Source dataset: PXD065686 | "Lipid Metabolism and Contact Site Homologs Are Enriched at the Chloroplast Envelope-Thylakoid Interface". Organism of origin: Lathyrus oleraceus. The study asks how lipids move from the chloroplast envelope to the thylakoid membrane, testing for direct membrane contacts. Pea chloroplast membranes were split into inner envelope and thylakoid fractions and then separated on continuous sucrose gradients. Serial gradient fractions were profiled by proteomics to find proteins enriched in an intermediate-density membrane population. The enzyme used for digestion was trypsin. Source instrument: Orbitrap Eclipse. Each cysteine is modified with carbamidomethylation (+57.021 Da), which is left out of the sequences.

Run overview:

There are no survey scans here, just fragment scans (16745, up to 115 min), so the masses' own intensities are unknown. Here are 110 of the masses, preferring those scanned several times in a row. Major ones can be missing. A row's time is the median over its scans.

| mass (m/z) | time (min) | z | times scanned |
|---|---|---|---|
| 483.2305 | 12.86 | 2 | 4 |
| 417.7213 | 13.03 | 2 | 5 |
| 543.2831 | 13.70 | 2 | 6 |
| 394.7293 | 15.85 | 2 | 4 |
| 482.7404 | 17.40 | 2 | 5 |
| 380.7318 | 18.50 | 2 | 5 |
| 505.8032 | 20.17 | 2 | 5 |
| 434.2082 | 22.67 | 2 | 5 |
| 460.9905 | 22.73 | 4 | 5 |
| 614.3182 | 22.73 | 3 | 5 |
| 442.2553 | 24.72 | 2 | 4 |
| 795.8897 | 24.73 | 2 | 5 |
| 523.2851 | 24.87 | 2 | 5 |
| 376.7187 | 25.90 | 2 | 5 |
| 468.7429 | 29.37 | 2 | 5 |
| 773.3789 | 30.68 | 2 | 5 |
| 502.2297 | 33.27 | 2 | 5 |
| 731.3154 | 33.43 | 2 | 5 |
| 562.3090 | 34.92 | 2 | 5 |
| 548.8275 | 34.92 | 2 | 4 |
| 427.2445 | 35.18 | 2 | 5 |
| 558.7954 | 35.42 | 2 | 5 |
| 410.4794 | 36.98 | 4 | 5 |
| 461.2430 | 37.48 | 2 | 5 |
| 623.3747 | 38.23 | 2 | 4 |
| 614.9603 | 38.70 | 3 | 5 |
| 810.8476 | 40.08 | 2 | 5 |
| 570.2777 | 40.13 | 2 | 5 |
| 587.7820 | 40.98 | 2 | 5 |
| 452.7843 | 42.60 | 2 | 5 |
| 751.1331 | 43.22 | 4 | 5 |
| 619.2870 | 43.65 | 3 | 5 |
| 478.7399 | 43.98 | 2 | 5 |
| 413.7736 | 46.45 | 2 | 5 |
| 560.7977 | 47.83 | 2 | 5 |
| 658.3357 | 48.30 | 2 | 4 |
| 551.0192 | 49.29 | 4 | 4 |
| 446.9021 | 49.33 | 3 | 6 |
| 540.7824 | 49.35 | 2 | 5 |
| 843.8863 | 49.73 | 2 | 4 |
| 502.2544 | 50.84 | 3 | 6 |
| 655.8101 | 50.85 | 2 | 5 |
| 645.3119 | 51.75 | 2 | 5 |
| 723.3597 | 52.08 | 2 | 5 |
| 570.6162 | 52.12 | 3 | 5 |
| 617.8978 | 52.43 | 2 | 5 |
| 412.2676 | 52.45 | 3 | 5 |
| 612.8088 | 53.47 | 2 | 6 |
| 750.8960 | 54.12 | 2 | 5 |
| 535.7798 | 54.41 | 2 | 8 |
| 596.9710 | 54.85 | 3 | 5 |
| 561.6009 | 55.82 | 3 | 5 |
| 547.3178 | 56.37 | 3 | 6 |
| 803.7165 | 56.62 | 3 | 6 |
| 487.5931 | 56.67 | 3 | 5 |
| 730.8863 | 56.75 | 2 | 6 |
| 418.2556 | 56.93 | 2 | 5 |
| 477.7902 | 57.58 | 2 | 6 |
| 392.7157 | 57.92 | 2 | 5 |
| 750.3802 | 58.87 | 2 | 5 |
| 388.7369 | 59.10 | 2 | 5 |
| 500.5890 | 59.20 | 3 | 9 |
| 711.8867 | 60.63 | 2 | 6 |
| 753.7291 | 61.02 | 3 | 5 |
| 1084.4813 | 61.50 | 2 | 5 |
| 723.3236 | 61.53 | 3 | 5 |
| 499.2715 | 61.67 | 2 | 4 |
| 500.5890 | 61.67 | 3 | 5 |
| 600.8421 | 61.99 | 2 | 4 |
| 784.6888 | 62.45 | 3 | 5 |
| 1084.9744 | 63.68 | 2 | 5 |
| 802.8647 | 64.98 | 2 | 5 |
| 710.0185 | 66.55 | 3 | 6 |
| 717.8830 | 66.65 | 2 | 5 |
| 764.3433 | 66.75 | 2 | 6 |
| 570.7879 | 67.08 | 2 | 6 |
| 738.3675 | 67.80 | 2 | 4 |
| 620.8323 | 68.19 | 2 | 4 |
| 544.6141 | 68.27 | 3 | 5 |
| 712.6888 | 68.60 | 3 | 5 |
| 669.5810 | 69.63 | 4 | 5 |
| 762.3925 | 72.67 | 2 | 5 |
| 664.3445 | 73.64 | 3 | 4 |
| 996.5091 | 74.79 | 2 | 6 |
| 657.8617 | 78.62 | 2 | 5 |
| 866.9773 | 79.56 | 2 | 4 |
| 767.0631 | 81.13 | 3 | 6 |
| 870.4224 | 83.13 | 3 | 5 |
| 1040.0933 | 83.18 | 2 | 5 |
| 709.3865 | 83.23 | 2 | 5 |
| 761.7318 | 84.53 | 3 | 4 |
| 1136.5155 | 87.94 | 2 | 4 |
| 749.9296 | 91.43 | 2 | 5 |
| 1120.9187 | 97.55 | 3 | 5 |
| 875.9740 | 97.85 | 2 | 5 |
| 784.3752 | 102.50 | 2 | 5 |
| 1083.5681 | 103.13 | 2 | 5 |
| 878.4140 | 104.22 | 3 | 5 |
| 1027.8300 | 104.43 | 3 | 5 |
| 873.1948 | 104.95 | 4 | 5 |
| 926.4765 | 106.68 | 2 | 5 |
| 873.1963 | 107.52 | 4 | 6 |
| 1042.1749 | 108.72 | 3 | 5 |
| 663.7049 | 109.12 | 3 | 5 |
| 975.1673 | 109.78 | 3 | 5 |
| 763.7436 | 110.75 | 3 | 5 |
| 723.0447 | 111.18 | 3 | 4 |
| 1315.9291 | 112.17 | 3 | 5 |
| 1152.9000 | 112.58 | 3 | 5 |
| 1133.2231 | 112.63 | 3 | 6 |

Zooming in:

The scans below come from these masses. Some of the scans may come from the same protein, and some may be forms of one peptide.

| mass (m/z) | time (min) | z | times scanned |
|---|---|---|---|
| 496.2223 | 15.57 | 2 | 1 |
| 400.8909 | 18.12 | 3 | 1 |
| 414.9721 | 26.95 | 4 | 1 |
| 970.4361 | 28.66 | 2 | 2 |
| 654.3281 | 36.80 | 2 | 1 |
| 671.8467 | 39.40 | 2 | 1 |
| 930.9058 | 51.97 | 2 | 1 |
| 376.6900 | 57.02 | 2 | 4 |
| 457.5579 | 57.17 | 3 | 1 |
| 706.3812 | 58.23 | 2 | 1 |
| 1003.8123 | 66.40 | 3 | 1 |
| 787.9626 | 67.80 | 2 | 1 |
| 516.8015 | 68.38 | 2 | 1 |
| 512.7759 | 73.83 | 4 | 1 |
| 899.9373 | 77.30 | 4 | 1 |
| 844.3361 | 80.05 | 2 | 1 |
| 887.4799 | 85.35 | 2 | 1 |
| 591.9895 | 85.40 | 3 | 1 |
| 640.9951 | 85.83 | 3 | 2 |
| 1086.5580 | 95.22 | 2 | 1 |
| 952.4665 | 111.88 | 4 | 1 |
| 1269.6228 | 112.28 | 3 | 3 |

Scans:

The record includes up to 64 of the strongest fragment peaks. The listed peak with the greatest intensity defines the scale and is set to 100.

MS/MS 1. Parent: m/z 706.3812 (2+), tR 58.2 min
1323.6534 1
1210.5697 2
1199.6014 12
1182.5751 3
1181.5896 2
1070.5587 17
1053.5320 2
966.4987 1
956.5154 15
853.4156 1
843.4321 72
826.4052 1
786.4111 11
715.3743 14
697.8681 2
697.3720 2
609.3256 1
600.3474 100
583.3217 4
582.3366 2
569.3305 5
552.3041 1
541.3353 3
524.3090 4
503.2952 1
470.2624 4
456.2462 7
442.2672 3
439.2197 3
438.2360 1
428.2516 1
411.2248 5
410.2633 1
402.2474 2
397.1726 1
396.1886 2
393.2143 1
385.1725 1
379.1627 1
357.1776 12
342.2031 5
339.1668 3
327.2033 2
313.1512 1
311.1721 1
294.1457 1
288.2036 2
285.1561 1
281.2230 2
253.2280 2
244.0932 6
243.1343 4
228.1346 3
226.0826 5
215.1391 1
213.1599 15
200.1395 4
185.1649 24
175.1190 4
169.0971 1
Hits:
#1 VLENLGADPTNIR 0.99
From: Chaperone protein ClpC, chloroplastic (P35100)
Fragment matches:
- 175.12: y1
- 185.16: a2
- 200.14: int NL-CO
- 213.16: b2
- 215.14: int LE-CO
- 226.08: int EN-H2O
- 228.13: int NL
- 243.13: int LE
- 244.09: int EN
- 285.16: int NLG
- 288.20: y2
- 313.15: int PTN
- 339.17: int LEN-H2O
- 342.20: b3
- 357.18: int LEN
- 385.17: int ADPT
- 402.25: y3
- 428.25: a4
- 438.24: b4-H2O
- 439.22: b4-NH3
- 456.25: b4
- 470.26: int LENL
- 503.30: y4
- 541.34: a5
- 552.30: b5-NH3
- 569.33: b5
- 582.34: y5-H2O
- 583.32: y5-NH3
- 600.35: y5
- 609.33: b6-NH3
- 697.37: precursor-H2O^2
- 697.87: precursor-NH3^2
- 715.37: y6
- 786.41: y7
- 826.41: y8-NH3
- 843.43: y8
- 956.52: y9
- 1053.53: y10-NH3
- 1070.56: y10
- 1181.59: y11-H2O
- 1182.58: y11-NH3
- 1199.60: y11

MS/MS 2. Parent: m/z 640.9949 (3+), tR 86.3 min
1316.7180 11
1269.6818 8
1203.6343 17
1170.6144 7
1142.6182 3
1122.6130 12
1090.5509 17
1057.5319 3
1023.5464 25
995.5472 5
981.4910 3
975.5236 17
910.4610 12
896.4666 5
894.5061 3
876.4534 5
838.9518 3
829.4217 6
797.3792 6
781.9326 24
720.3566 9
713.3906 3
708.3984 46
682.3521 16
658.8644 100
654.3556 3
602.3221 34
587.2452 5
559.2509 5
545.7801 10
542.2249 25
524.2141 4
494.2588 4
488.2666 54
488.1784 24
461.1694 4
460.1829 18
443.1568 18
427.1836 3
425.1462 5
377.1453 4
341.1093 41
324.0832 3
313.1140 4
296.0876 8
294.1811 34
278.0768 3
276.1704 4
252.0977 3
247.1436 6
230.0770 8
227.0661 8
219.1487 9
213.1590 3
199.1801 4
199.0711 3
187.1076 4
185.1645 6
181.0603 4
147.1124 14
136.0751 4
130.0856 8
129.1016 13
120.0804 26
Hits:
#1 EN(deam)NFVILDVRPEAEFK 0.95
#2 ENN(deam)FVILDVRPEAEFK 0.05
The peaks do not settle the modification site.
From: Rhodanese domain-containing protein (KIW84_052314, A0A9D4WPK6)
Fragment matches for the first candidate:
- 120.08: imm(F)
- 129.10: y1-H2O
- 130.09: y1-NH3
- 147.11: y1
- 185.16: int VI-CO
- 213.16: int VI
- 219.15: int FV-CO
- 227.07: b2-H2O
- 230.08: int N(deam)N
- 247.14: int FV
- 276.17: y2-H2O
- 294.18: y2
- 341.11: b3-H2O
- 377.15: int N(deam)NF
- 427.18: int PEAE
- 488.18: b4-H2O
- 488.27: y8^2
- 494.26: y4
- 545.78: y9^2
- 587.25: b5-H2O
- 602.32: y10^2
- 658.86: y11^2
- 708.40: y12^2
- 720.36: y6
- 781.93: y13^2
- 838.95: y14^2
- 876.45: y7
- 896.47: y15^2
- 975.52: y8
- 1090.55: y9
- 1203.63: y10
- 1316.72: y11

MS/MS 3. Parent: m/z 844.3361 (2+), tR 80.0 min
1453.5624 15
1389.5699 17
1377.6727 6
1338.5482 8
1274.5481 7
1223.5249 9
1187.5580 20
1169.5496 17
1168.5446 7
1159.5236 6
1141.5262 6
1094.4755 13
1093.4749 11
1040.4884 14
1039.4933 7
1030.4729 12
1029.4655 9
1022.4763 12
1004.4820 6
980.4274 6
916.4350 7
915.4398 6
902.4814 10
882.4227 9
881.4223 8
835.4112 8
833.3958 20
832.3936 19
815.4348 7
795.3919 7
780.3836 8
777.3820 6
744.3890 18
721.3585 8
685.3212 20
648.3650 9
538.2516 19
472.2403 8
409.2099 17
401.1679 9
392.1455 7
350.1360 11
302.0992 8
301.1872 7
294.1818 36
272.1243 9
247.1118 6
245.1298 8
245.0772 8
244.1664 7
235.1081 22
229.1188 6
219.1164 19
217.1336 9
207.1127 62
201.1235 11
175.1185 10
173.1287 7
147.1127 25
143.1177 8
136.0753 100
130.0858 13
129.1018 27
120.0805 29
Hits:
#1 YADDENM(ox)FFEDFK picked at isotope +1 0.99
From: L-ascorbate peroxidase (KIW84_051045, A0A9D4WNG5)
Fragment matches:
- 120.08: imm(F)
- 129.10: y1-H2O
- 130.09: y1-NH3
- 136.08: imm(Y)
- 147.11: y1
- 207.11: a2
- 235.11: b2
- 245.08: int DE
- 294.18: y2
- 302.10: int ADD
- 350.14: b3
- 392.15: int FED
- 409.21: y3
- 538.25: y4
- 685.32: y5
- 832.39: y6
- 833.40: y6 iso1
- 1029.47: y8-CH4SO
- 1030.47: y8-CH4SO iso1
- 1093.47: y8
- 1094.48: y8 iso1

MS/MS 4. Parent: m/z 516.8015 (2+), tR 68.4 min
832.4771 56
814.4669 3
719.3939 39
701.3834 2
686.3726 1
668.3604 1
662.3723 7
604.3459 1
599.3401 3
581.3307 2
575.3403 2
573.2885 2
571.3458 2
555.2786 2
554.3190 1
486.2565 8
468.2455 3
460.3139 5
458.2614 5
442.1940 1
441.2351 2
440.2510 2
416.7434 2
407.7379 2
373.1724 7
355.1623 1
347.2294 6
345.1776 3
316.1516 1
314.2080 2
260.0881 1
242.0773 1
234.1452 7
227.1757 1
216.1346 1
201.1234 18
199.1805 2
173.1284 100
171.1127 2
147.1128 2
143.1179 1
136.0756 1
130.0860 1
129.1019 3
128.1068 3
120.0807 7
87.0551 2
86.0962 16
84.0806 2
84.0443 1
Hits:
#1 SILGSDLLSK 0.99
From: SLH domain-containing protein (KIW84_012805, A0A9D5BIE7)
Fragment matches:
- 84.08: imm(K-NH3)
- 86.10: imm(L/I)
- 129.10: y1-H2O
- 130.09: y1-NH3
- 143.12: int LG-CO
- 147.11: y1
- 171.11: int LG
- 173.13: a2
- 199.18: int IL-CO
- 201.12: b2
- 216.13: y2-H2O
- 227.18: int IL
- 234.15: y2
- 242.08: int GSD-H2O
- 260.09: int GSD
- 314.21: b3
- 316.15: int SDL
- 347.23: y3
- 373.17: int LGSD
- 407.74: y8-H2O^2
- 416.74: y8^2
- 440.25: b5-H2O
- 458.26: b5
- 460.31: y4
- 555.28: b6-H2O
- 573.29: b6
- 575.34: y5
- 662.37: y6
- 668.36: b7-H2O
- 686.37: b7
- 701.38: y7-H2O
- 719.39: y7
- 814.47: y8-H2O
- 832.48: y8

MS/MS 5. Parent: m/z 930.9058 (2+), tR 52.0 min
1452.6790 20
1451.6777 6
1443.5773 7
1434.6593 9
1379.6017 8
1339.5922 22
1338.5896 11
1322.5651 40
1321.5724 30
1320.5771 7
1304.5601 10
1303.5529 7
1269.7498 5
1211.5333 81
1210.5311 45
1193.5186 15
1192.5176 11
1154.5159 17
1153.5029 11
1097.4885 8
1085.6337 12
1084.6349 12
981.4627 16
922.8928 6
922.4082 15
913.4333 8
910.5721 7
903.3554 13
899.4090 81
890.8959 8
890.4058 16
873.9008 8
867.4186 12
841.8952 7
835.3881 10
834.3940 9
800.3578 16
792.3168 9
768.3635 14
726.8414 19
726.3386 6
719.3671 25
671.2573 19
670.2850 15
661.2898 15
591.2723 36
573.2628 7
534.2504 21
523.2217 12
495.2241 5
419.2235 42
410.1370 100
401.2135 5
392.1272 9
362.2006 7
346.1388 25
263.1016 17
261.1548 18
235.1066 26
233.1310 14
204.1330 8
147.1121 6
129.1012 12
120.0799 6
Hits:
#1 DFM(ox)IQGGDFDKGN(deam)GTGGK 0.99
From: Peptidyl-prolyl cis-trans isomerase (KIW84_066604, A0A9D5ABT5)
Fragment matches:
- 120.08: imm(F)
- 129.10: y1-H2O
- 147.11: y1
- 204.13: y2
- 235.11: a2
- 261.15: y3
- 263.10: b2
- 346.14: b3-CH4SO
- 362.20: y4
- 392.13: b3-H2O
- 401.21: y5-H2O
- 410.14: b3
- 419.22: y5
- 495.22: a4
- 523.22: b4
- 534.25: y6
- 573.26: y7-H2O
- 591.27: y7
- 661.29: y14-NH3^2
- 719.37: y8
- 726.34: y15^2
- 792.32: b15-NH3^2
- 834.39: y9
- 981.46: y10
- 1153.50: y12
- 1192.52: y13-H2O
- 1193.52: y13-H2O iso1
- 1210.53: y13
- 1320.58: y14-H2O
- 1321.57: y14-NH3
- 1322.57: y14-NH3 iso1
- 1338.59: y14
- 1451.68: y15

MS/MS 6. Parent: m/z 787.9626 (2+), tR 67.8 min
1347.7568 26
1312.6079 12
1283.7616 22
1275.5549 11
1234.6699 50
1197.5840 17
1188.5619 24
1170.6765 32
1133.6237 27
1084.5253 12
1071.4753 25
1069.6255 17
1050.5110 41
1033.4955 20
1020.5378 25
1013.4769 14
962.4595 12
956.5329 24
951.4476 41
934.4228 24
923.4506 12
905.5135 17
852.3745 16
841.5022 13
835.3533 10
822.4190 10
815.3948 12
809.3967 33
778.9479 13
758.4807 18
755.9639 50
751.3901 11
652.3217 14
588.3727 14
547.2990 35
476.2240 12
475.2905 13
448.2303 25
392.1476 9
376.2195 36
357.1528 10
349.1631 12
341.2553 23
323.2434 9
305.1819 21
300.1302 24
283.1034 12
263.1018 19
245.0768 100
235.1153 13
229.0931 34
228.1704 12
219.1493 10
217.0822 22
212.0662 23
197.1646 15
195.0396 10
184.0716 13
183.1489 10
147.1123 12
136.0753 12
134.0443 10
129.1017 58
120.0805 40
Hits:
#1 KVITLDM(ox)GLLVAGTK 0.99
From: Chaperone protein ClpC, chloroplastic (P35100)
Fragment matches:
- 129.10: y1-H2O
- 147.11: y1
- 228.17: b2
- 305.18: y3
- 323.24: b3-H2O
- 341.26: b3
- 376.22: y4
- 475.29: y5
- 588.37: y6
- 755.96: precursor-CH4SO^2
- 758.48: y8
- 905.51: y9
- 1020.54: y10
- 1069.63: y11-CH4SO
- 1133.62: y11
- 1170.68: y12-CH4SO
- 1234.67: y12
- 1283.76: y13-CH4SO
- 1347.76: y13

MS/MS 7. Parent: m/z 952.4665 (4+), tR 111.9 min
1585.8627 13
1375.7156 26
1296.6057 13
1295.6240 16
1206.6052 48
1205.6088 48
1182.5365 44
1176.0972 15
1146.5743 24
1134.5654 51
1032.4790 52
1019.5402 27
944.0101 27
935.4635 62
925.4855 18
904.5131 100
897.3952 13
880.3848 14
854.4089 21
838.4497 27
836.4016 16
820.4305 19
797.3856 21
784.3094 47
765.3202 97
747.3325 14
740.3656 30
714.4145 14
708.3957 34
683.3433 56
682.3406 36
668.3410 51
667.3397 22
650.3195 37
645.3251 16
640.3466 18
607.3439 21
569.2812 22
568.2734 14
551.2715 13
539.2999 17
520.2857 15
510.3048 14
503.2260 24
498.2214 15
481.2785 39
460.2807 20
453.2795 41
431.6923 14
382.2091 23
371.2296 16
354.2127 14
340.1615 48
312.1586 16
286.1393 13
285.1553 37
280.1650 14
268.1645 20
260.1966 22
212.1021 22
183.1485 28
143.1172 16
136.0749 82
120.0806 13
Hits:
#1 INGLPDVGEGNDLYPGGQYFDPLGLADDPVTFAELK 0.90
From: Chlorophyll a-b binding protein, chloroplastic (Lhcb3*1, Q04918)
Fragment matches:
- 120.08: imm(F)
- 136.07: imm(Y)
- 212.10: int PGG
- 260.20: y2
- 268.16: int GLP
- 285.16: b3
- 286.14: int VGE
- 340.16: int PGGQ
- 371.23: y3-H2O
- 382.21: int NGLP
- 460.28: y4
- 498.22: int PDVGE
- 503.23: int PGGQY
- 607.34: y5
- 645.33: int PVTFAE
- 708.40: y6
- 904.51: y8
- 1019.54: y9
- 1134.57: y10
- 1205.61: y11
- 1206.61: y11 iso1
- 1375.72: y13

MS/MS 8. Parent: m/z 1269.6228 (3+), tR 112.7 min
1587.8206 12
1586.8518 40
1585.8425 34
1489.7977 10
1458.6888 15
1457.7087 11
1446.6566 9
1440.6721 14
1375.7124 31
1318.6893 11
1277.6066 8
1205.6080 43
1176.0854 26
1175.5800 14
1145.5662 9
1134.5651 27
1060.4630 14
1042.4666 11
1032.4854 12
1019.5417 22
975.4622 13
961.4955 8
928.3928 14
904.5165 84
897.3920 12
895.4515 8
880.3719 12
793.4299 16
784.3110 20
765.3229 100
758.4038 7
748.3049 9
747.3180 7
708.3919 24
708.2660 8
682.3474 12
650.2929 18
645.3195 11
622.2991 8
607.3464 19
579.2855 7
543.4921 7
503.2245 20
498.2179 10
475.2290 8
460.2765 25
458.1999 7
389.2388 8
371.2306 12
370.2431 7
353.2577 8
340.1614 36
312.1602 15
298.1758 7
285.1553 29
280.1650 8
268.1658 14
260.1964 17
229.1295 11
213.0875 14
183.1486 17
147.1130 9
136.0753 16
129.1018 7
Same neutral mass as scan 7, at another charge. Recurring here: scan 7's y4, y5, y6, y8, y9, y10, y11 and y13.
Hits:
#1 INGLPDVGEGNDLYPGGQYFDPLGLADDPVTFAELK 0.90
From: Chlorophyll a-b binding protein, chloroplastic (Lhcb3*1, Q04918)
Fragment matches:
- 129.10: y1-H2O
- 136.08: imm(Y)
- 147.11: y1
- 213.09: int PD
- 260.20: y2
- 268.17: int GLP
- 280.17: int PVT-H2O
- 285.16: b3
- 298.18: int PVT
- 340.16: int PGGQ
- 371.23: y3-H2O
- 389.24: y3
- 460.28: y4
- 498.22: int PDVGE
- 503.22: int PGGQY
- 607.35: y5
- 645.32: int PVTFAE
- 650.29: int PGGQYF
- 708.39: y6
- 793.43: y15^2
- 895.45: b9
- 904.52: y8
- 1019.54: y9
- 1134.57: y10
- 1175.58: y22^2
- 1176.09: y22^2 iso1
- 1205.61: y11
- 1277.61: b13-NH3
- 1318.69: y12
- 1375.71: y13
- 1440.67: b14-NH3
- 1585.84: y15
- 1586.85: y15 iso1

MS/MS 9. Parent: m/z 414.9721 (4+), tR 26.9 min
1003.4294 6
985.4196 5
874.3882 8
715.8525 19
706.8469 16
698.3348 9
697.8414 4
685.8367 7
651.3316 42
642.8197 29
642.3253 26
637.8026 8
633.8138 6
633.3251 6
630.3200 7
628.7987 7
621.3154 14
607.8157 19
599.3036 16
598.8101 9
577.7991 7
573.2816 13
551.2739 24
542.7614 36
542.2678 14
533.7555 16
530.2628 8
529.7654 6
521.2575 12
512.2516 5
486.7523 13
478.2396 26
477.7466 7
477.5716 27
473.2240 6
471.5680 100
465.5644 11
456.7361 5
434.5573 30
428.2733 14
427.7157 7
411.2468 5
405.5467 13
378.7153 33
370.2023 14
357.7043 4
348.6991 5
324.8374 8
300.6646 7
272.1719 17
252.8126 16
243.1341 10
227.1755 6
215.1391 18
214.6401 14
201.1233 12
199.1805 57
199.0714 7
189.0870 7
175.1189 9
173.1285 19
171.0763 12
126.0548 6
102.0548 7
Hits:
#1 LIESLETDRGDRPR 0.99
From: Peptidyl-prolyl cis-trans isomerase (KIW84_066604, A0A9D5ABT5)
Fragment matches:
- 102.05: imm(E)
- 173.13: int SL-CO
- 175.12: y1
- 199.18: a2
- 201.12: int SL
- 214.64: y3^2
- 215.14: int IE-CO
- 227.18: b2
- 243.13: int IE
- 252.81: y6^3
- 272.17: y2
- 300.66: y5^2
- 324.84: y8^3
- 370.20: y6-NH3^2
- 378.72: y6^2
- 405.55: y10^3
- 411.25: y3-NH3
- 427.72: y7-NH3^2
- 428.27: y3
- 434.56: y11^3
- 477.57: y12^3
- 477.75: y8-H2O^2
- 478.24: y8-NH3^2
- 486.75: y8^2
- 542.27: y9-H2O^2
- 542.76: y9-NH3^2
- 551.27: y9^2
- 598.81: y10-H2O^2
- 599.30: y10-NH3^2
- 607.82: y10^2
- 642.33: y11-H2O^2
- 642.82: y11-NH3^2
- 651.33: y11^2
- 706.85: y12-H2O^2
- 715.85: y12^2

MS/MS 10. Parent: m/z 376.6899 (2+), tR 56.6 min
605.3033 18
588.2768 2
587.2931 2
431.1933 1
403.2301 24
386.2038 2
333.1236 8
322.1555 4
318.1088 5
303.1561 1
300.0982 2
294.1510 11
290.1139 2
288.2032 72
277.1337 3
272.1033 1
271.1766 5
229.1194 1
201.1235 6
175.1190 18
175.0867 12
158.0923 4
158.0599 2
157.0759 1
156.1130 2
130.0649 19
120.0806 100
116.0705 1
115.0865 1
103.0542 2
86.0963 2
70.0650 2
Hits: not identified

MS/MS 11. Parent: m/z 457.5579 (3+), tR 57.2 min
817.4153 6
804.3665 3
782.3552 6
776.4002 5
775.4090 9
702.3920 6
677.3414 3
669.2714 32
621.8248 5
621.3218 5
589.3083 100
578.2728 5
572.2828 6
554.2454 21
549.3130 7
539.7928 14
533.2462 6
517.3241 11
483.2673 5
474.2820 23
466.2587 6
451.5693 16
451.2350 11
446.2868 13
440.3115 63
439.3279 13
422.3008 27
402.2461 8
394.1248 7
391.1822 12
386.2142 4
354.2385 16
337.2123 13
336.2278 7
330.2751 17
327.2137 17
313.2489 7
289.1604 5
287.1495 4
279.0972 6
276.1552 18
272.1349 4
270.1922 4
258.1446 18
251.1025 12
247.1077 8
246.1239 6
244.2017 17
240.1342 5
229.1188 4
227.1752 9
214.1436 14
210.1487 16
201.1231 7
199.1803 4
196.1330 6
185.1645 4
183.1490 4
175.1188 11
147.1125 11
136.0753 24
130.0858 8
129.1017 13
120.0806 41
Hits:
#1 RIGFDLDYDEK 0.99
From: Chaperone protein ClpC, chloroplastic (P35100)
Fragment matches:
- 120.08: imm(F)
- 129.10: y1-H2O
- 130.09: y1-NH3
- 136.08: imm(Y)
- 147.11: y1
- 201.12: int DL-CO
- 229.12: int DL
- 251.10: int DY-CO
- 258.14: y2-H2O
- 270.19: b2
- 276.16: y2
- 279.10: int DY
- 327.21: b3
- 391.18: y3
- 394.12: int DYD
- 446.29: a4
- 474.28: b4
- 554.25: y4
- 572.28: b5-NH3
- 589.31: b5
- 669.27: y5
- 702.39: b6
- 782.36: y6
- 817.42: b7

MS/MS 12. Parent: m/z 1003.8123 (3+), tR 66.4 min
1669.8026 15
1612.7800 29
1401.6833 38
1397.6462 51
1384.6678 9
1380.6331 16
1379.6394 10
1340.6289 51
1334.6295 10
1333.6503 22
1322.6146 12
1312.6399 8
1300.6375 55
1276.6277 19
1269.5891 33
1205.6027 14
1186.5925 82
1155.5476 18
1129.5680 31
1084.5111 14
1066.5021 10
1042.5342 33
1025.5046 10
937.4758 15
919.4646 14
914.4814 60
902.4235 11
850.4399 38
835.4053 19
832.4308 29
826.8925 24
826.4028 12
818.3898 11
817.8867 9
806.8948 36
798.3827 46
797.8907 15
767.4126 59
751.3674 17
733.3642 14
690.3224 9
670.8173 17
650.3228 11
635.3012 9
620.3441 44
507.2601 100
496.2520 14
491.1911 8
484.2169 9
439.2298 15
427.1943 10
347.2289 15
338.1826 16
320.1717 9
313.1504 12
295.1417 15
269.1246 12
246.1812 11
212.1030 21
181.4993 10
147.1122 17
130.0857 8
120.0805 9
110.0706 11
Hits:
#1 LSHTGPGTVSM(ox)ANAGPNTNGSQFFICTVK 0.99
From: Peptidyl-prolyl cis-trans isomerase (KIW84_066604, A0A9D5ABT5)
Fragment matches:
- 110.07: imm(H)
- 120.08: imm(F)
- 130.09: y1-NH3
- 147.11: y1
- 212.10: int PN
- 246.18: y2
- 269.12: int GPN
- 295.14: int FF
- 313.15: int PNT
- 320.17: b3-H2O
- 338.18: b3
- 347.23: y3
- 427.19: int PNTN
- 439.23: b4
- 484.22: int PNTNG
- 496.25: b5
- 507.26: y4
- 620.34: y5
- 635.30: b13^2
- 650.32: b7
- 670.82: b14^2
- 690.32: b15-H2O^2
- 733.36: b8-H2O
- 751.37: b8
- 767.41: y6
- 797.89: y14-H2O^2
- 798.38: y14-NH3^2
- 806.89: y14^2
- 826.40: y15-H2O^2
- 826.89: y15-NH3^2
- 832.43: b9-H2O
- 835.41: y15^2
- 850.44: b9
- 914.48: y7
- 919.46: b10-H2O
- 937.48: b10
- 1025.50: y8-NH3
- 1042.53: y8
- 1066.50: b11-H2O
- 1084.51: b11
- 1129.57: y9
- 1155.55: b12
- 1186.59: y10
- 1269.59: b13
- 1276.63: b14-CH4SO
- 1300.64: y11
- 1312.64: a14
- 1322.61: b14-H2O
- 1333.65: b15-CH4SO
- 1340.63: b14
- 1379.64: b15-H2O
- 1380.63: b15-NH3
- 1384.67: y12-NH3
- 1397.65: b15
- 1401.68: y12
- 1612.78: y14
- 1669.80: y15

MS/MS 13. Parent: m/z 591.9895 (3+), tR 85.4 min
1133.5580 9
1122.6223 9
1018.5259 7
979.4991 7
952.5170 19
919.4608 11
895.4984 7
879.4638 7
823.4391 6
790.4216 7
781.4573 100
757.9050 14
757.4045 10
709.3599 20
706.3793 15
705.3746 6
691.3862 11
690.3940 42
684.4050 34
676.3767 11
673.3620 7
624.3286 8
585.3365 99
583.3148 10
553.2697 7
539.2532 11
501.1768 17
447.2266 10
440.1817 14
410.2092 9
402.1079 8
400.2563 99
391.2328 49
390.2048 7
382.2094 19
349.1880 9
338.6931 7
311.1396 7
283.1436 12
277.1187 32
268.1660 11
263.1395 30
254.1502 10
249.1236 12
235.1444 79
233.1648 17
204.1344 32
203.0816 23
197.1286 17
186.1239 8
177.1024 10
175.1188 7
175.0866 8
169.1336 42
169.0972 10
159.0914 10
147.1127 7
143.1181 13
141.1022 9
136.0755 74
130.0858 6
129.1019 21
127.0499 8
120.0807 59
Hits:
#1 VYFEIGIGNPVGQPVGK 0.99
From: Peptidyl-prolyl cis-trans isomerase (KIW84_066604, A0A9D5ABT5)
Fragment matches:
- 120.08: imm(F)
- 129.10: y1-H2O
- 130.09: y1-NH3
- 136.08: imm(Y)
- 147.11: y1
- 169.13: int PV-CO
- 186.12: y2-H2O
- 197.13: int PV
- 204.13: y2
- 235.14: a2
- 249.12: int FE-CO
- 254.15: int PVG
- 263.14: b2
- 277.12: int FE
- 283.14: int YF-CO
- 311.14: int YF
- 382.21: a3
- 390.20: int FEI
- 391.23: y8^2
- 400.26: y4
- 410.21: b3
- 440.18: int YFE
- 447.23: int FEIG
- 539.25: b4
- 553.27: int YFEI
- 585.34: y6
- 684.41: y7
- 709.36: b6
- 781.46: y8
- 879.46: b8
- 895.50: y9
- 952.52: y10
- 1122.62: y12

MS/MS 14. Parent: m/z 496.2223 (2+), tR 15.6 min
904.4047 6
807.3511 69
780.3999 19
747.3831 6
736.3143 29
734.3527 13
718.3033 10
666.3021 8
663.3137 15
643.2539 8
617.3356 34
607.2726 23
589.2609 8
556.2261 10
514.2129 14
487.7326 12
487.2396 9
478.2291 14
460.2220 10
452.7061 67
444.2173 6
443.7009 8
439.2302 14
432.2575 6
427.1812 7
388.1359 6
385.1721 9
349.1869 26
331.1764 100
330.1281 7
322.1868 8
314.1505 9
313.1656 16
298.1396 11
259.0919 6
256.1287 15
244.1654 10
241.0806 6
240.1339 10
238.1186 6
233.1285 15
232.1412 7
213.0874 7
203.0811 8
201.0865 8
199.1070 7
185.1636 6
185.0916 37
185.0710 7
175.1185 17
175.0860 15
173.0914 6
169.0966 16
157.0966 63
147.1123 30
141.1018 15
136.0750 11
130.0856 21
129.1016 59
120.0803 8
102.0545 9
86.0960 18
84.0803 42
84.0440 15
Hits:
#1 SPAEEEW(ox)K 0.90
From: Rhodanese domain-containing protein (KIW84_052314, A0A9D4WPK6)
Fragment matches:
- 84.04: imm(E-H2O)
- 84.08: imm(K-NH3)
- 102.05: imm(E)
- 129.10: y1-H2O
- 130.09: y1-NH3
- 141.10: int PA-CO
- 147.11: y1
- 157.10: a2
- 169.10: int PA
- 173.09: int AE-CO
- 185.09: b2
- 201.09: int AE
- 238.12: b3-H2O
- 241.08: int EE-H2O
- 256.13: b3
- 259.09: int EE
- 298.14: int PAE
- 330.13: int AEE
- 331.18: y2-H2O
- 349.19: y2
- 385.17: b4
- 388.14: int EEE
- 427.18: int PAEE
- 443.70: y7-H2O^2
- 452.71: y7^2
- 460.22: y3-H2O
- 478.23: y3
- 514.21: b5
- 556.23: int PAEEE
- 589.26: y4-H2O
- 607.27: y4
- 643.25: b6
- 718.30: y5-H2O
- 736.31: y5
- 807.35: y6
- 904.40: y7

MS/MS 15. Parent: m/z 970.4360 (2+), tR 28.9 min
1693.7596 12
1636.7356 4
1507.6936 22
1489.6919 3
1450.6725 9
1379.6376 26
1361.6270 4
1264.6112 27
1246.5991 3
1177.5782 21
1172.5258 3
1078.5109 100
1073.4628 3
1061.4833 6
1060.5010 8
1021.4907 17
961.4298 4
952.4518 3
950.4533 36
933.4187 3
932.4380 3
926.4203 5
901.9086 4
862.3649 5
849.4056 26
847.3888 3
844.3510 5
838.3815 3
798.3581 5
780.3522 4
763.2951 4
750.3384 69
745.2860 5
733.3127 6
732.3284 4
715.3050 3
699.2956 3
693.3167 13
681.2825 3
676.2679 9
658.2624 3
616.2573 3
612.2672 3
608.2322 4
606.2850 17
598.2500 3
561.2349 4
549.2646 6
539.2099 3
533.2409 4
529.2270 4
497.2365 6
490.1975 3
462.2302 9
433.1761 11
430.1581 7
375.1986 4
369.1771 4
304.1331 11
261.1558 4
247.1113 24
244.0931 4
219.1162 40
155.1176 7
Hits:
#1 M(ox)VGEGADSVGATVGSGSSNNK 0.99
From: a variant or close relative of Chaperone protein ClpC, chloroplastic (P35100)
Fragment matches:
- 219.12: a2
- 244.09: int GEG
- 247.11: b2
- 261.16: y2
- 304.13: b3
- 369.18: b4-CH4SO
- 375.20: y3
- 433.18: b4
- 462.23: y4
- 490.20: b5
- 497.24: b6-CH4SO
- 533.24: a6
- 549.26: y5
- 561.23: b6
- 606.29: y6
- 676.27: b7
- 693.32: y7
- 699.30: b8-CH4SO
- 732.33: y8-H2O
- 733.31: y8-NH3
- 745.29: b8-H2O
- 750.34: y8
- 763.30: b8
- 798.36: b9-CH4SO
- 838.38: y19-H2O^2
- 844.35: b9-H2O
- 847.39: y19^2
- 849.41: y9
- 862.36: b9
- 926.42: b11-CH4SO
- 932.44: y10-H2O
- 933.42: y10-NH3
- 950.45: y10
- 961.43: precursor-H2O^2
- 1021.49: y11
- 1060.50: y12-H2O
- 1061.48: y12-NH3
- 1073.46: b12-H2O
- 1078.51: y12
- 1172.53: b13-H2O
- 1177.58: y13
- 1246.60: y14-H2O
- 1264.61: y14
- 1361.63: y15-H2O
- 1379.64: y15
- 1450.67: y16
- 1489.69: y17-H2O
- 1507.69: y17
- 1636.74: y18
- 1693.76: y19

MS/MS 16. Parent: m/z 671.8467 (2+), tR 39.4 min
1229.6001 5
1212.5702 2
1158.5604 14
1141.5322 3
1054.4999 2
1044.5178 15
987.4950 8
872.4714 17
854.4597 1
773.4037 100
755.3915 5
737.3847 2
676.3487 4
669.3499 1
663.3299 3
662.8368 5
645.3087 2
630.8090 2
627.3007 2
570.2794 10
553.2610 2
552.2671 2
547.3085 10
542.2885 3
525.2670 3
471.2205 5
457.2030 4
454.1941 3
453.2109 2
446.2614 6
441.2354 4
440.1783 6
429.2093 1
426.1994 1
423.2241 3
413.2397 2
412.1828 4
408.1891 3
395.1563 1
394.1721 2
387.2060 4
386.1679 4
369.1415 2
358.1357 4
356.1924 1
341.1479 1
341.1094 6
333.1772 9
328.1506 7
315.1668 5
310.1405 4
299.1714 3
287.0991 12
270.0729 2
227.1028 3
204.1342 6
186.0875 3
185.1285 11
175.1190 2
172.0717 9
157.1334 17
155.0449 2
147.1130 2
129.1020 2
Hits:
#1 IANGDVPETIEGK 0.99
From: Chaperone protein ClpC, chloroplastic (P35100)
Fragment matches:
- 129.10: y1-H2O
- 147.11: y1
- 157.13: a2
- 172.07: int NG
- 185.13: b2
- 186.09: int AN
- 204.13: y2
- 227.10: int PE
- 287.10: int NGD
- 299.17: b3
- 310.14: int PET-H2O
- 315.17: y3-H2O
- 328.15: int PET
- 333.18: y3
- 356.19: b4
- 358.14: int ANGD
- 386.17: int NGDV
- 387.21: y7^2
- 441.24: int PETI
- 446.26: y4
- 453.21: b5-H2O
- 454.19: b5-NH3
- 471.22: b5
- 547.31: y5
- 553.26: b6-NH3
- 570.28: int PETIE
- 627.30: int PETIEG
- 662.84: precursor-H2O^2
- 663.33: precursor-NH3^2
- 676.35: y6
- 755.39: y7-H2O
- 773.40: y7
- 854.46: y8-H2O
- 872.47: y8
- 987.50: y9
- 1044.52: y10
- 1141.53: y11-NH3
- 1158.56: y11
- 1212.57: y12-NH3
- 1229.60: y12

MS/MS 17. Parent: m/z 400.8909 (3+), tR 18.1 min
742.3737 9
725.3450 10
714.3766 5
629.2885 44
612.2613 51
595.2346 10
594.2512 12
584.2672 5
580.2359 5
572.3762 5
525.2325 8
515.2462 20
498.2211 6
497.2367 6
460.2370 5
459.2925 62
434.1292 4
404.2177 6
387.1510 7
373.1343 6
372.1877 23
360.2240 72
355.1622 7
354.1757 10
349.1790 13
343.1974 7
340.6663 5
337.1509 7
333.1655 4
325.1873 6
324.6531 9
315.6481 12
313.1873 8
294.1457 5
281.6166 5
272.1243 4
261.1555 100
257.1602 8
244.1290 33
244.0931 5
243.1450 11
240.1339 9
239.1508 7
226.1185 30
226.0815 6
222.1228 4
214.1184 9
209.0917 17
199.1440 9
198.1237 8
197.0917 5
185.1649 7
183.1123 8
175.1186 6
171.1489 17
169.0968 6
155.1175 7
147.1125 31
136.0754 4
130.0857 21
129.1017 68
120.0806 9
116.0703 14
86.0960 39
Hits: unidentified

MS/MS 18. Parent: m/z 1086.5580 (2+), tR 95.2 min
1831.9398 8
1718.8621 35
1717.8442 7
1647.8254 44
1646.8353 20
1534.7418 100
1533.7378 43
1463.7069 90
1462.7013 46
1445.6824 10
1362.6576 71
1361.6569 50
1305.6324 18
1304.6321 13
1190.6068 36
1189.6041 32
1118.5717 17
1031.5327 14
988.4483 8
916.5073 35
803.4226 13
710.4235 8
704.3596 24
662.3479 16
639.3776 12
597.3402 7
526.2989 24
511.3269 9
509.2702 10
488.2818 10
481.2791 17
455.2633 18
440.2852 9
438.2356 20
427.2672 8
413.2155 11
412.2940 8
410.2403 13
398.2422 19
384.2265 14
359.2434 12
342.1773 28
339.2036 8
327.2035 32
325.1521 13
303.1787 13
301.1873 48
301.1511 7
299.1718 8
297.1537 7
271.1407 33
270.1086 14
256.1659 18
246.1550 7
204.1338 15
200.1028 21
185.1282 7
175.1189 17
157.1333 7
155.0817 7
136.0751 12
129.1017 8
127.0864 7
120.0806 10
Hits:
#1 AQAALALATGDASDIVSEELAR 0.99
From: SLH domain-containing protein (KIW84_012805, A0A9D5BIE7)
Fragment matches:
- 157.13: int AL-CO
- 175.12: y1
- 185.13: int AL
- 200.10: b2
- 246.16: y2
- 256.17: int AAL
- 271.14: b3
- 325.15: b4-NH3
- 327.20: int AALA
- 342.18: b4
- 359.24: y3
- 384.23: int QAAL
- 427.27: a5
- 438.24: b5-NH3
- 455.26: b5
- 488.28: y4
- 509.27: b6-NH3
- 526.30: b6
- 639.38: b7
- 704.36: y6
- 710.42: b8
- 803.42: y7
- 916.51: y8
- 1031.53: y9
- 1118.57: y10
- 1189.60: y11
- 1190.61: y11 iso1
- 1304.63: y12
- 1305.63: y12 iso1
- 1361.66: y13
- 1362.66: y13 iso1
- 1445.68: y14-NH3
- 1462.70: y14
- 1533.74: y15
- 1646.84: y16
- 1717.84: y17

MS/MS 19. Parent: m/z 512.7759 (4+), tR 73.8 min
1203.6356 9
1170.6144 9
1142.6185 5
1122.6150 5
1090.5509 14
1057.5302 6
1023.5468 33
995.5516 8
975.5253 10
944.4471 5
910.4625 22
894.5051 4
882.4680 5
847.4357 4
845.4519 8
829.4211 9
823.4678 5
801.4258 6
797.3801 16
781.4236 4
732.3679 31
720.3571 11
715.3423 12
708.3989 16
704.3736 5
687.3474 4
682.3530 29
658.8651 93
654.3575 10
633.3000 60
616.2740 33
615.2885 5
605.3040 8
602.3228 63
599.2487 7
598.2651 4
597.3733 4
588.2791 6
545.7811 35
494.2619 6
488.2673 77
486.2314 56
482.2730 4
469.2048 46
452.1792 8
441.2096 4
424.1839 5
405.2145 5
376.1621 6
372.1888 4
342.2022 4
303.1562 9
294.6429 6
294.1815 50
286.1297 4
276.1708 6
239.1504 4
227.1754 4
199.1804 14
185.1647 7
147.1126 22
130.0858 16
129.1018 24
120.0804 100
Compared with scan 2, this peptide measures about 127.11 Da heavier. The peaks in common include that scan's y8, y8^2, y9, y9^2, y10, y10^2, y11^2 and y12^2.
Hits:
#1 KENNFVILDVRPEAEFK 0.99
From: Rhodanese domain-containing protein (KIW84_052314, A0A9D4WPK6)
Fragment matches:
- 120.08: imm(F)
- 129.10: y1-H2O
- 130.09: y1-NH3
- 147.11: y1
- 199.18: int IL-CO
- 227.18: int IL
- 276.17: y2-H2O
- 294.18: y2
- 342.20: int ILD
- 372.19: b3
- 376.16: int NNF
- 405.21: y3-H2O
- 469.20: b4-NH3
- 482.27: int VRPE
- 486.23: b4
- 488.27: y8^2
- 494.26: y4
- 545.78: y9^2
- 602.32: y10^2
- 605.30: a5
- 615.29: b5-H2O
- 616.27: b5-NH3
- 633.30: b5
- 658.87: y11^2
- 704.37: a6
- 708.40: y12^2
- 715.34: b6-NH3
- 720.36: y6
- 732.37: b6
- 845.45: b7
- 975.53: y8
- 1090.55: y9
- 1203.64: y10

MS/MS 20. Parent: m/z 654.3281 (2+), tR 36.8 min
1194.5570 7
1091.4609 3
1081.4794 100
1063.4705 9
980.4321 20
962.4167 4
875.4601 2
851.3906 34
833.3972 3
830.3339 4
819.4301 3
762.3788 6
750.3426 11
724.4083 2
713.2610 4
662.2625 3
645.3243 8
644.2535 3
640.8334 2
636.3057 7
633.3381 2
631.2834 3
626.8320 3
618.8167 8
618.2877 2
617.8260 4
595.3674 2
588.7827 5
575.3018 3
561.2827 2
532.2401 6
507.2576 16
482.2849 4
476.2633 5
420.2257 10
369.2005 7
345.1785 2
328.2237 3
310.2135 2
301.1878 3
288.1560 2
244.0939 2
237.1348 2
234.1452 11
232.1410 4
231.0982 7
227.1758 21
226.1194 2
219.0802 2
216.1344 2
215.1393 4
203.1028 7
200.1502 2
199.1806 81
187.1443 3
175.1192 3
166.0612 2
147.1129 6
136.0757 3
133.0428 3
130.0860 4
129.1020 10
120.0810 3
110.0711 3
Hits:
#1 IITETNESWSK 0.99
From: inorganic diphosphatase (KIW84_015634, A0A9D5BRC8)
Fragment matches:
- 129.10: y1-H2O
- 130.09: y1-NH3
- 147.11: y1
- 187.14: int IT-CO
- 199.18: a2
- 203.10: int TE-CO
- 215.14: int IT
- 216.13: y2-H2O
- 227.18: b2
- 231.10: int TE
- 234.15: y2
- 244.09: int NE
- 310.21: b3-H2O
- 328.22: b3
- 420.23: y3
- 507.26: y4
- 532.24: y9-H2O^2
- 588.78: y10-H2O^2
- 618.29: y5-H2O
- 636.31: y5
- 645.32: precursor-H2O^2
- 750.34: y6
- 851.39: y7
- 962.42: y8-H2O
- 980.43: y8
- 1063.47: y9-H2O
- 1081.48: y9
- 1194.56: y10

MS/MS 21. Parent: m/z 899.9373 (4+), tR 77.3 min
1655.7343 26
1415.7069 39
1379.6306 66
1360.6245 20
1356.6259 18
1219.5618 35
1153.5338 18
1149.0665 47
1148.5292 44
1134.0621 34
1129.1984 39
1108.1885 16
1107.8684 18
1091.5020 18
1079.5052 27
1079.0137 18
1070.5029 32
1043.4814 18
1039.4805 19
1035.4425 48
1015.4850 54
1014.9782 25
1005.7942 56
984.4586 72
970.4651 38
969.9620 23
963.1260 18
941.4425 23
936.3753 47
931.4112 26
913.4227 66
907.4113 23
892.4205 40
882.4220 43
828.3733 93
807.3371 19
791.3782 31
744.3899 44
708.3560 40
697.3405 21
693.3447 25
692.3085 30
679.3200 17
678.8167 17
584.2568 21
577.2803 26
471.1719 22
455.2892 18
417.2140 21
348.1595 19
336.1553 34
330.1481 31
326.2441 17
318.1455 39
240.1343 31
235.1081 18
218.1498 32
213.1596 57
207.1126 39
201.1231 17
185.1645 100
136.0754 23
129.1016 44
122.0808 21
Hits:
#1 VLLEKPPTPSGGM(ox)STM(ox)IGLPSDHALVEDDECLR 0.90
From: L-ascorbate peroxidase (KIW84_051045, A0A9D4WNG5)
Fragment matches:
- 185.16: a2
- 213.16: b2
- 326.24: b3
- 455.29: b4
- 577.28: y4
- 678.82: y11^2
- 679.32: y11^2 iso1
- 692.31: y5
- 807.34: y6
- 828.37: y14^2
- 913.42: y16^2
- 936.38: y7
- 969.96: y17^2
- 970.47: y17^2 iso1
- 1035.44: y8
- 1043.48: y18^2
- 1148.53: y9
- 1219.56: y10
- 1356.63: y11
- 1655.73: y14

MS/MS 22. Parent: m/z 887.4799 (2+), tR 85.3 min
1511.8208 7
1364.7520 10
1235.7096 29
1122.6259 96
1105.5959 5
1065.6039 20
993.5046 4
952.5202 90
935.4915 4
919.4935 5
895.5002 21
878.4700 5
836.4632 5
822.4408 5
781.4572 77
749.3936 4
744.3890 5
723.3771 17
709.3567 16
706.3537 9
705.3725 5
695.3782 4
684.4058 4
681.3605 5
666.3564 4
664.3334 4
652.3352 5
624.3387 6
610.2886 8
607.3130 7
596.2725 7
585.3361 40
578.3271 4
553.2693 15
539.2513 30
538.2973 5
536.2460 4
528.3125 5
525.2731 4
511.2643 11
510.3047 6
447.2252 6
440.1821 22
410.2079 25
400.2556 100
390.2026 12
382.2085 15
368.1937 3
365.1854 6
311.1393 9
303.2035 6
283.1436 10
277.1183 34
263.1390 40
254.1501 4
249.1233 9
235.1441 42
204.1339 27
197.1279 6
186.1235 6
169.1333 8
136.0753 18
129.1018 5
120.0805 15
The same neutral mass as scan 13, at another charge and at about the same time. The peaks in common include that scan's y2, y4, y6, y7, y8, y9, y10 and y12.
Hits:
#1 VYFEIGIGNPVGQPVGK 0.99
From: Peptidyl-prolyl cis-trans isomerase (KIW84_066604, A0A9D5ABT5)
Fragment matches:
- 120.08: imm(F)
- 129.10: y1-H2O
- 136.08: imm(Y)
- 169.13: int PV-CO
- 186.12: y2-H2O
- 197.13: int PV
- 204.13: y2
- 235.14: a2
- 249.12: int FE-CO
- 254.15: int PVG
- 263.14: b2
- 277.12: int FE
- 283.14: int YF-CO
- 303.20: y3
- 311.14: int YF
- 368.19: int GNPV
- 382.21: a3
- 390.20: int FEI
- 400.26: y4
- 410.21: b3
- 440.18: int YFE
- 447.23: int FEIG
- 528.31: y5
- 539.25: b4
- 553.27: int YFEI
- 578.33: int PVGQPV
- 585.34: y6
- 624.34: a5
- 652.34: b5
- 681.36: a6
- 684.41: y7
- 709.36: b6
- 781.46: y8
- 822.44: b7
- 878.47: precursor-H2O^2
- 895.50: y9
- 935.49: y10-NH3
- 952.52: y10
- 993.50: b9
- 1065.60: y11
- 1105.60: y12-NH3
- 1122.63: y12
- 1235.71: y13
- 1364.75: y14
- 1511.82: y15

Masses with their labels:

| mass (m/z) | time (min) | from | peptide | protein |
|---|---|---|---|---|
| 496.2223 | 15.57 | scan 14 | SPAEEEW(ox)K | Rhodanese domain-containing protein (A0A9D4WPK6) |
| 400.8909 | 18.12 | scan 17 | not assigned | - |
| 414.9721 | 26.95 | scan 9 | LIESLETDRGDRPR | Peptidyl-prolyl cis-trans isomerase (A0A9D5ABT5) |
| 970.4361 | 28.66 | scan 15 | M(ox)VGEGADSVGATVGSGSSNNK | a variant or close relative of Chaperone protein ClpC, chloroplastic (P35100) |
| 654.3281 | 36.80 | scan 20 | IITETNESWSK | inorganic diphosphatase (A0A9D5BRC8) |
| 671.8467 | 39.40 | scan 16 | IANGDVPETIEGK | Chaperone protein ClpC, chloroplastic (P35100) |
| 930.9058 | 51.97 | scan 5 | DFM(ox)IQGGDFDKGN(deam)GTGGK | Peptidyl-prolyl cis-trans isomerase (A0A9D5ABT5) |
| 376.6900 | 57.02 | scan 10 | not assigned | - |
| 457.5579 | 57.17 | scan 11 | RIGFDLDYDEK | Chaperone protein ClpC, chloroplastic (P35100) |
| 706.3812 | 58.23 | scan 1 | VLENLGADPTNIR | Chaperone protein ClpC, chloroplastic (P35100) |
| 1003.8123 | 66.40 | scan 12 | LSHTGPGTVSM(ox)ANAGPNTNGSQFFICTVK | Peptidyl-prolyl cis-trans isomerase (A0A9D5ABT5) |
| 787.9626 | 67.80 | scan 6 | KVITLDM(ox)GLLVAGTK | Chaperone protein ClpC, chloroplastic (P35100) |
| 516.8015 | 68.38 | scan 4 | SILGSDLLSK | SLH domain-containing protein (A0A9D5BIE7) |
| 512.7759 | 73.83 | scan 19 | KENNFVILDVRPEAEFK | Rhodanese domain-containing protein (A0A9D4WPK6) |
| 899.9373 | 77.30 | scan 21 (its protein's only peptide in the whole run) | VLLEKPPTPSGGM(ox)STM(ox)IGLPSDHALVEDDECLR | L-ascorbate peroxidase (A0A9D4WNG5) (rests on one peptide) |
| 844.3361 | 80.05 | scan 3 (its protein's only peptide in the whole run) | YADDENM(ox)FFEDFK picked at isotope +1 | L-ascorbate peroxidase (A0A9D4WNG5) (rests on one peptide) |
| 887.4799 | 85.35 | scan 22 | VYFEIGIGNPVGQPVGK | Peptidyl-prolyl cis-trans isomerase (A0A9D5ABT5) |
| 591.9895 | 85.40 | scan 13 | VYFEIGIGNPVGQPVGK | Peptidyl-prolyl cis-trans isomerase (A0A9D5ABT5) |
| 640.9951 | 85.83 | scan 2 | EN(deam)NFVILDVRPEAEFK (site uncertain) | Rhodanese domain-containing protein (A0A9D4WPK6) |
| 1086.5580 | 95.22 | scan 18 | AQAALALATGDASDIVSEELAR | SLH domain-containing protein (A0A9D5BIE7) |
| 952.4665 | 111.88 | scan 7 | INGLPDVGEGNDLYPGGQYFDPLGLADDPVTFAELK | Lhcb3*1 |
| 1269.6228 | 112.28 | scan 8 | INGLPDVGEGNDLYPGGQYFDPLGLADDPVTFAELK | Lhcb3*1 |

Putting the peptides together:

- Scans 1, 6, 11, 15 and 16: 5 peptides of Chaperone protein ClpC, chloroplastic (P35100) or of its close relatives.
- Scans 2, 14 and 19: 3 peptides of Rhodanese domain-containing protein (KIW84_052314, A0A9D4WPK6). These scans cover residues 68-75 and 99-115 of its 234 residues.
- Scans 3 and 21: 2 peptides of L-ascorbate peroxidase (KIW84_051045, A0A9D4WNG5). These scans cover residues 260-292 and 297-309 of its 325 residues.
- Scans 4 and 18: 2 peptides of SLH domain-containing protein (KIW84_012805, A0A9D5BIE7). These scans cover residues 387-396 and 651-672 of its 983 residues.
- Scans 5, 9, 12, 13 and 22: 4 peptides of Peptidyl-prolyl cis-trans isomerase (KIW84_066604, A0A9D5ABT5). These scans cover residues 84-100, 140-157, 171-199 and 222-235 of its 249 residues.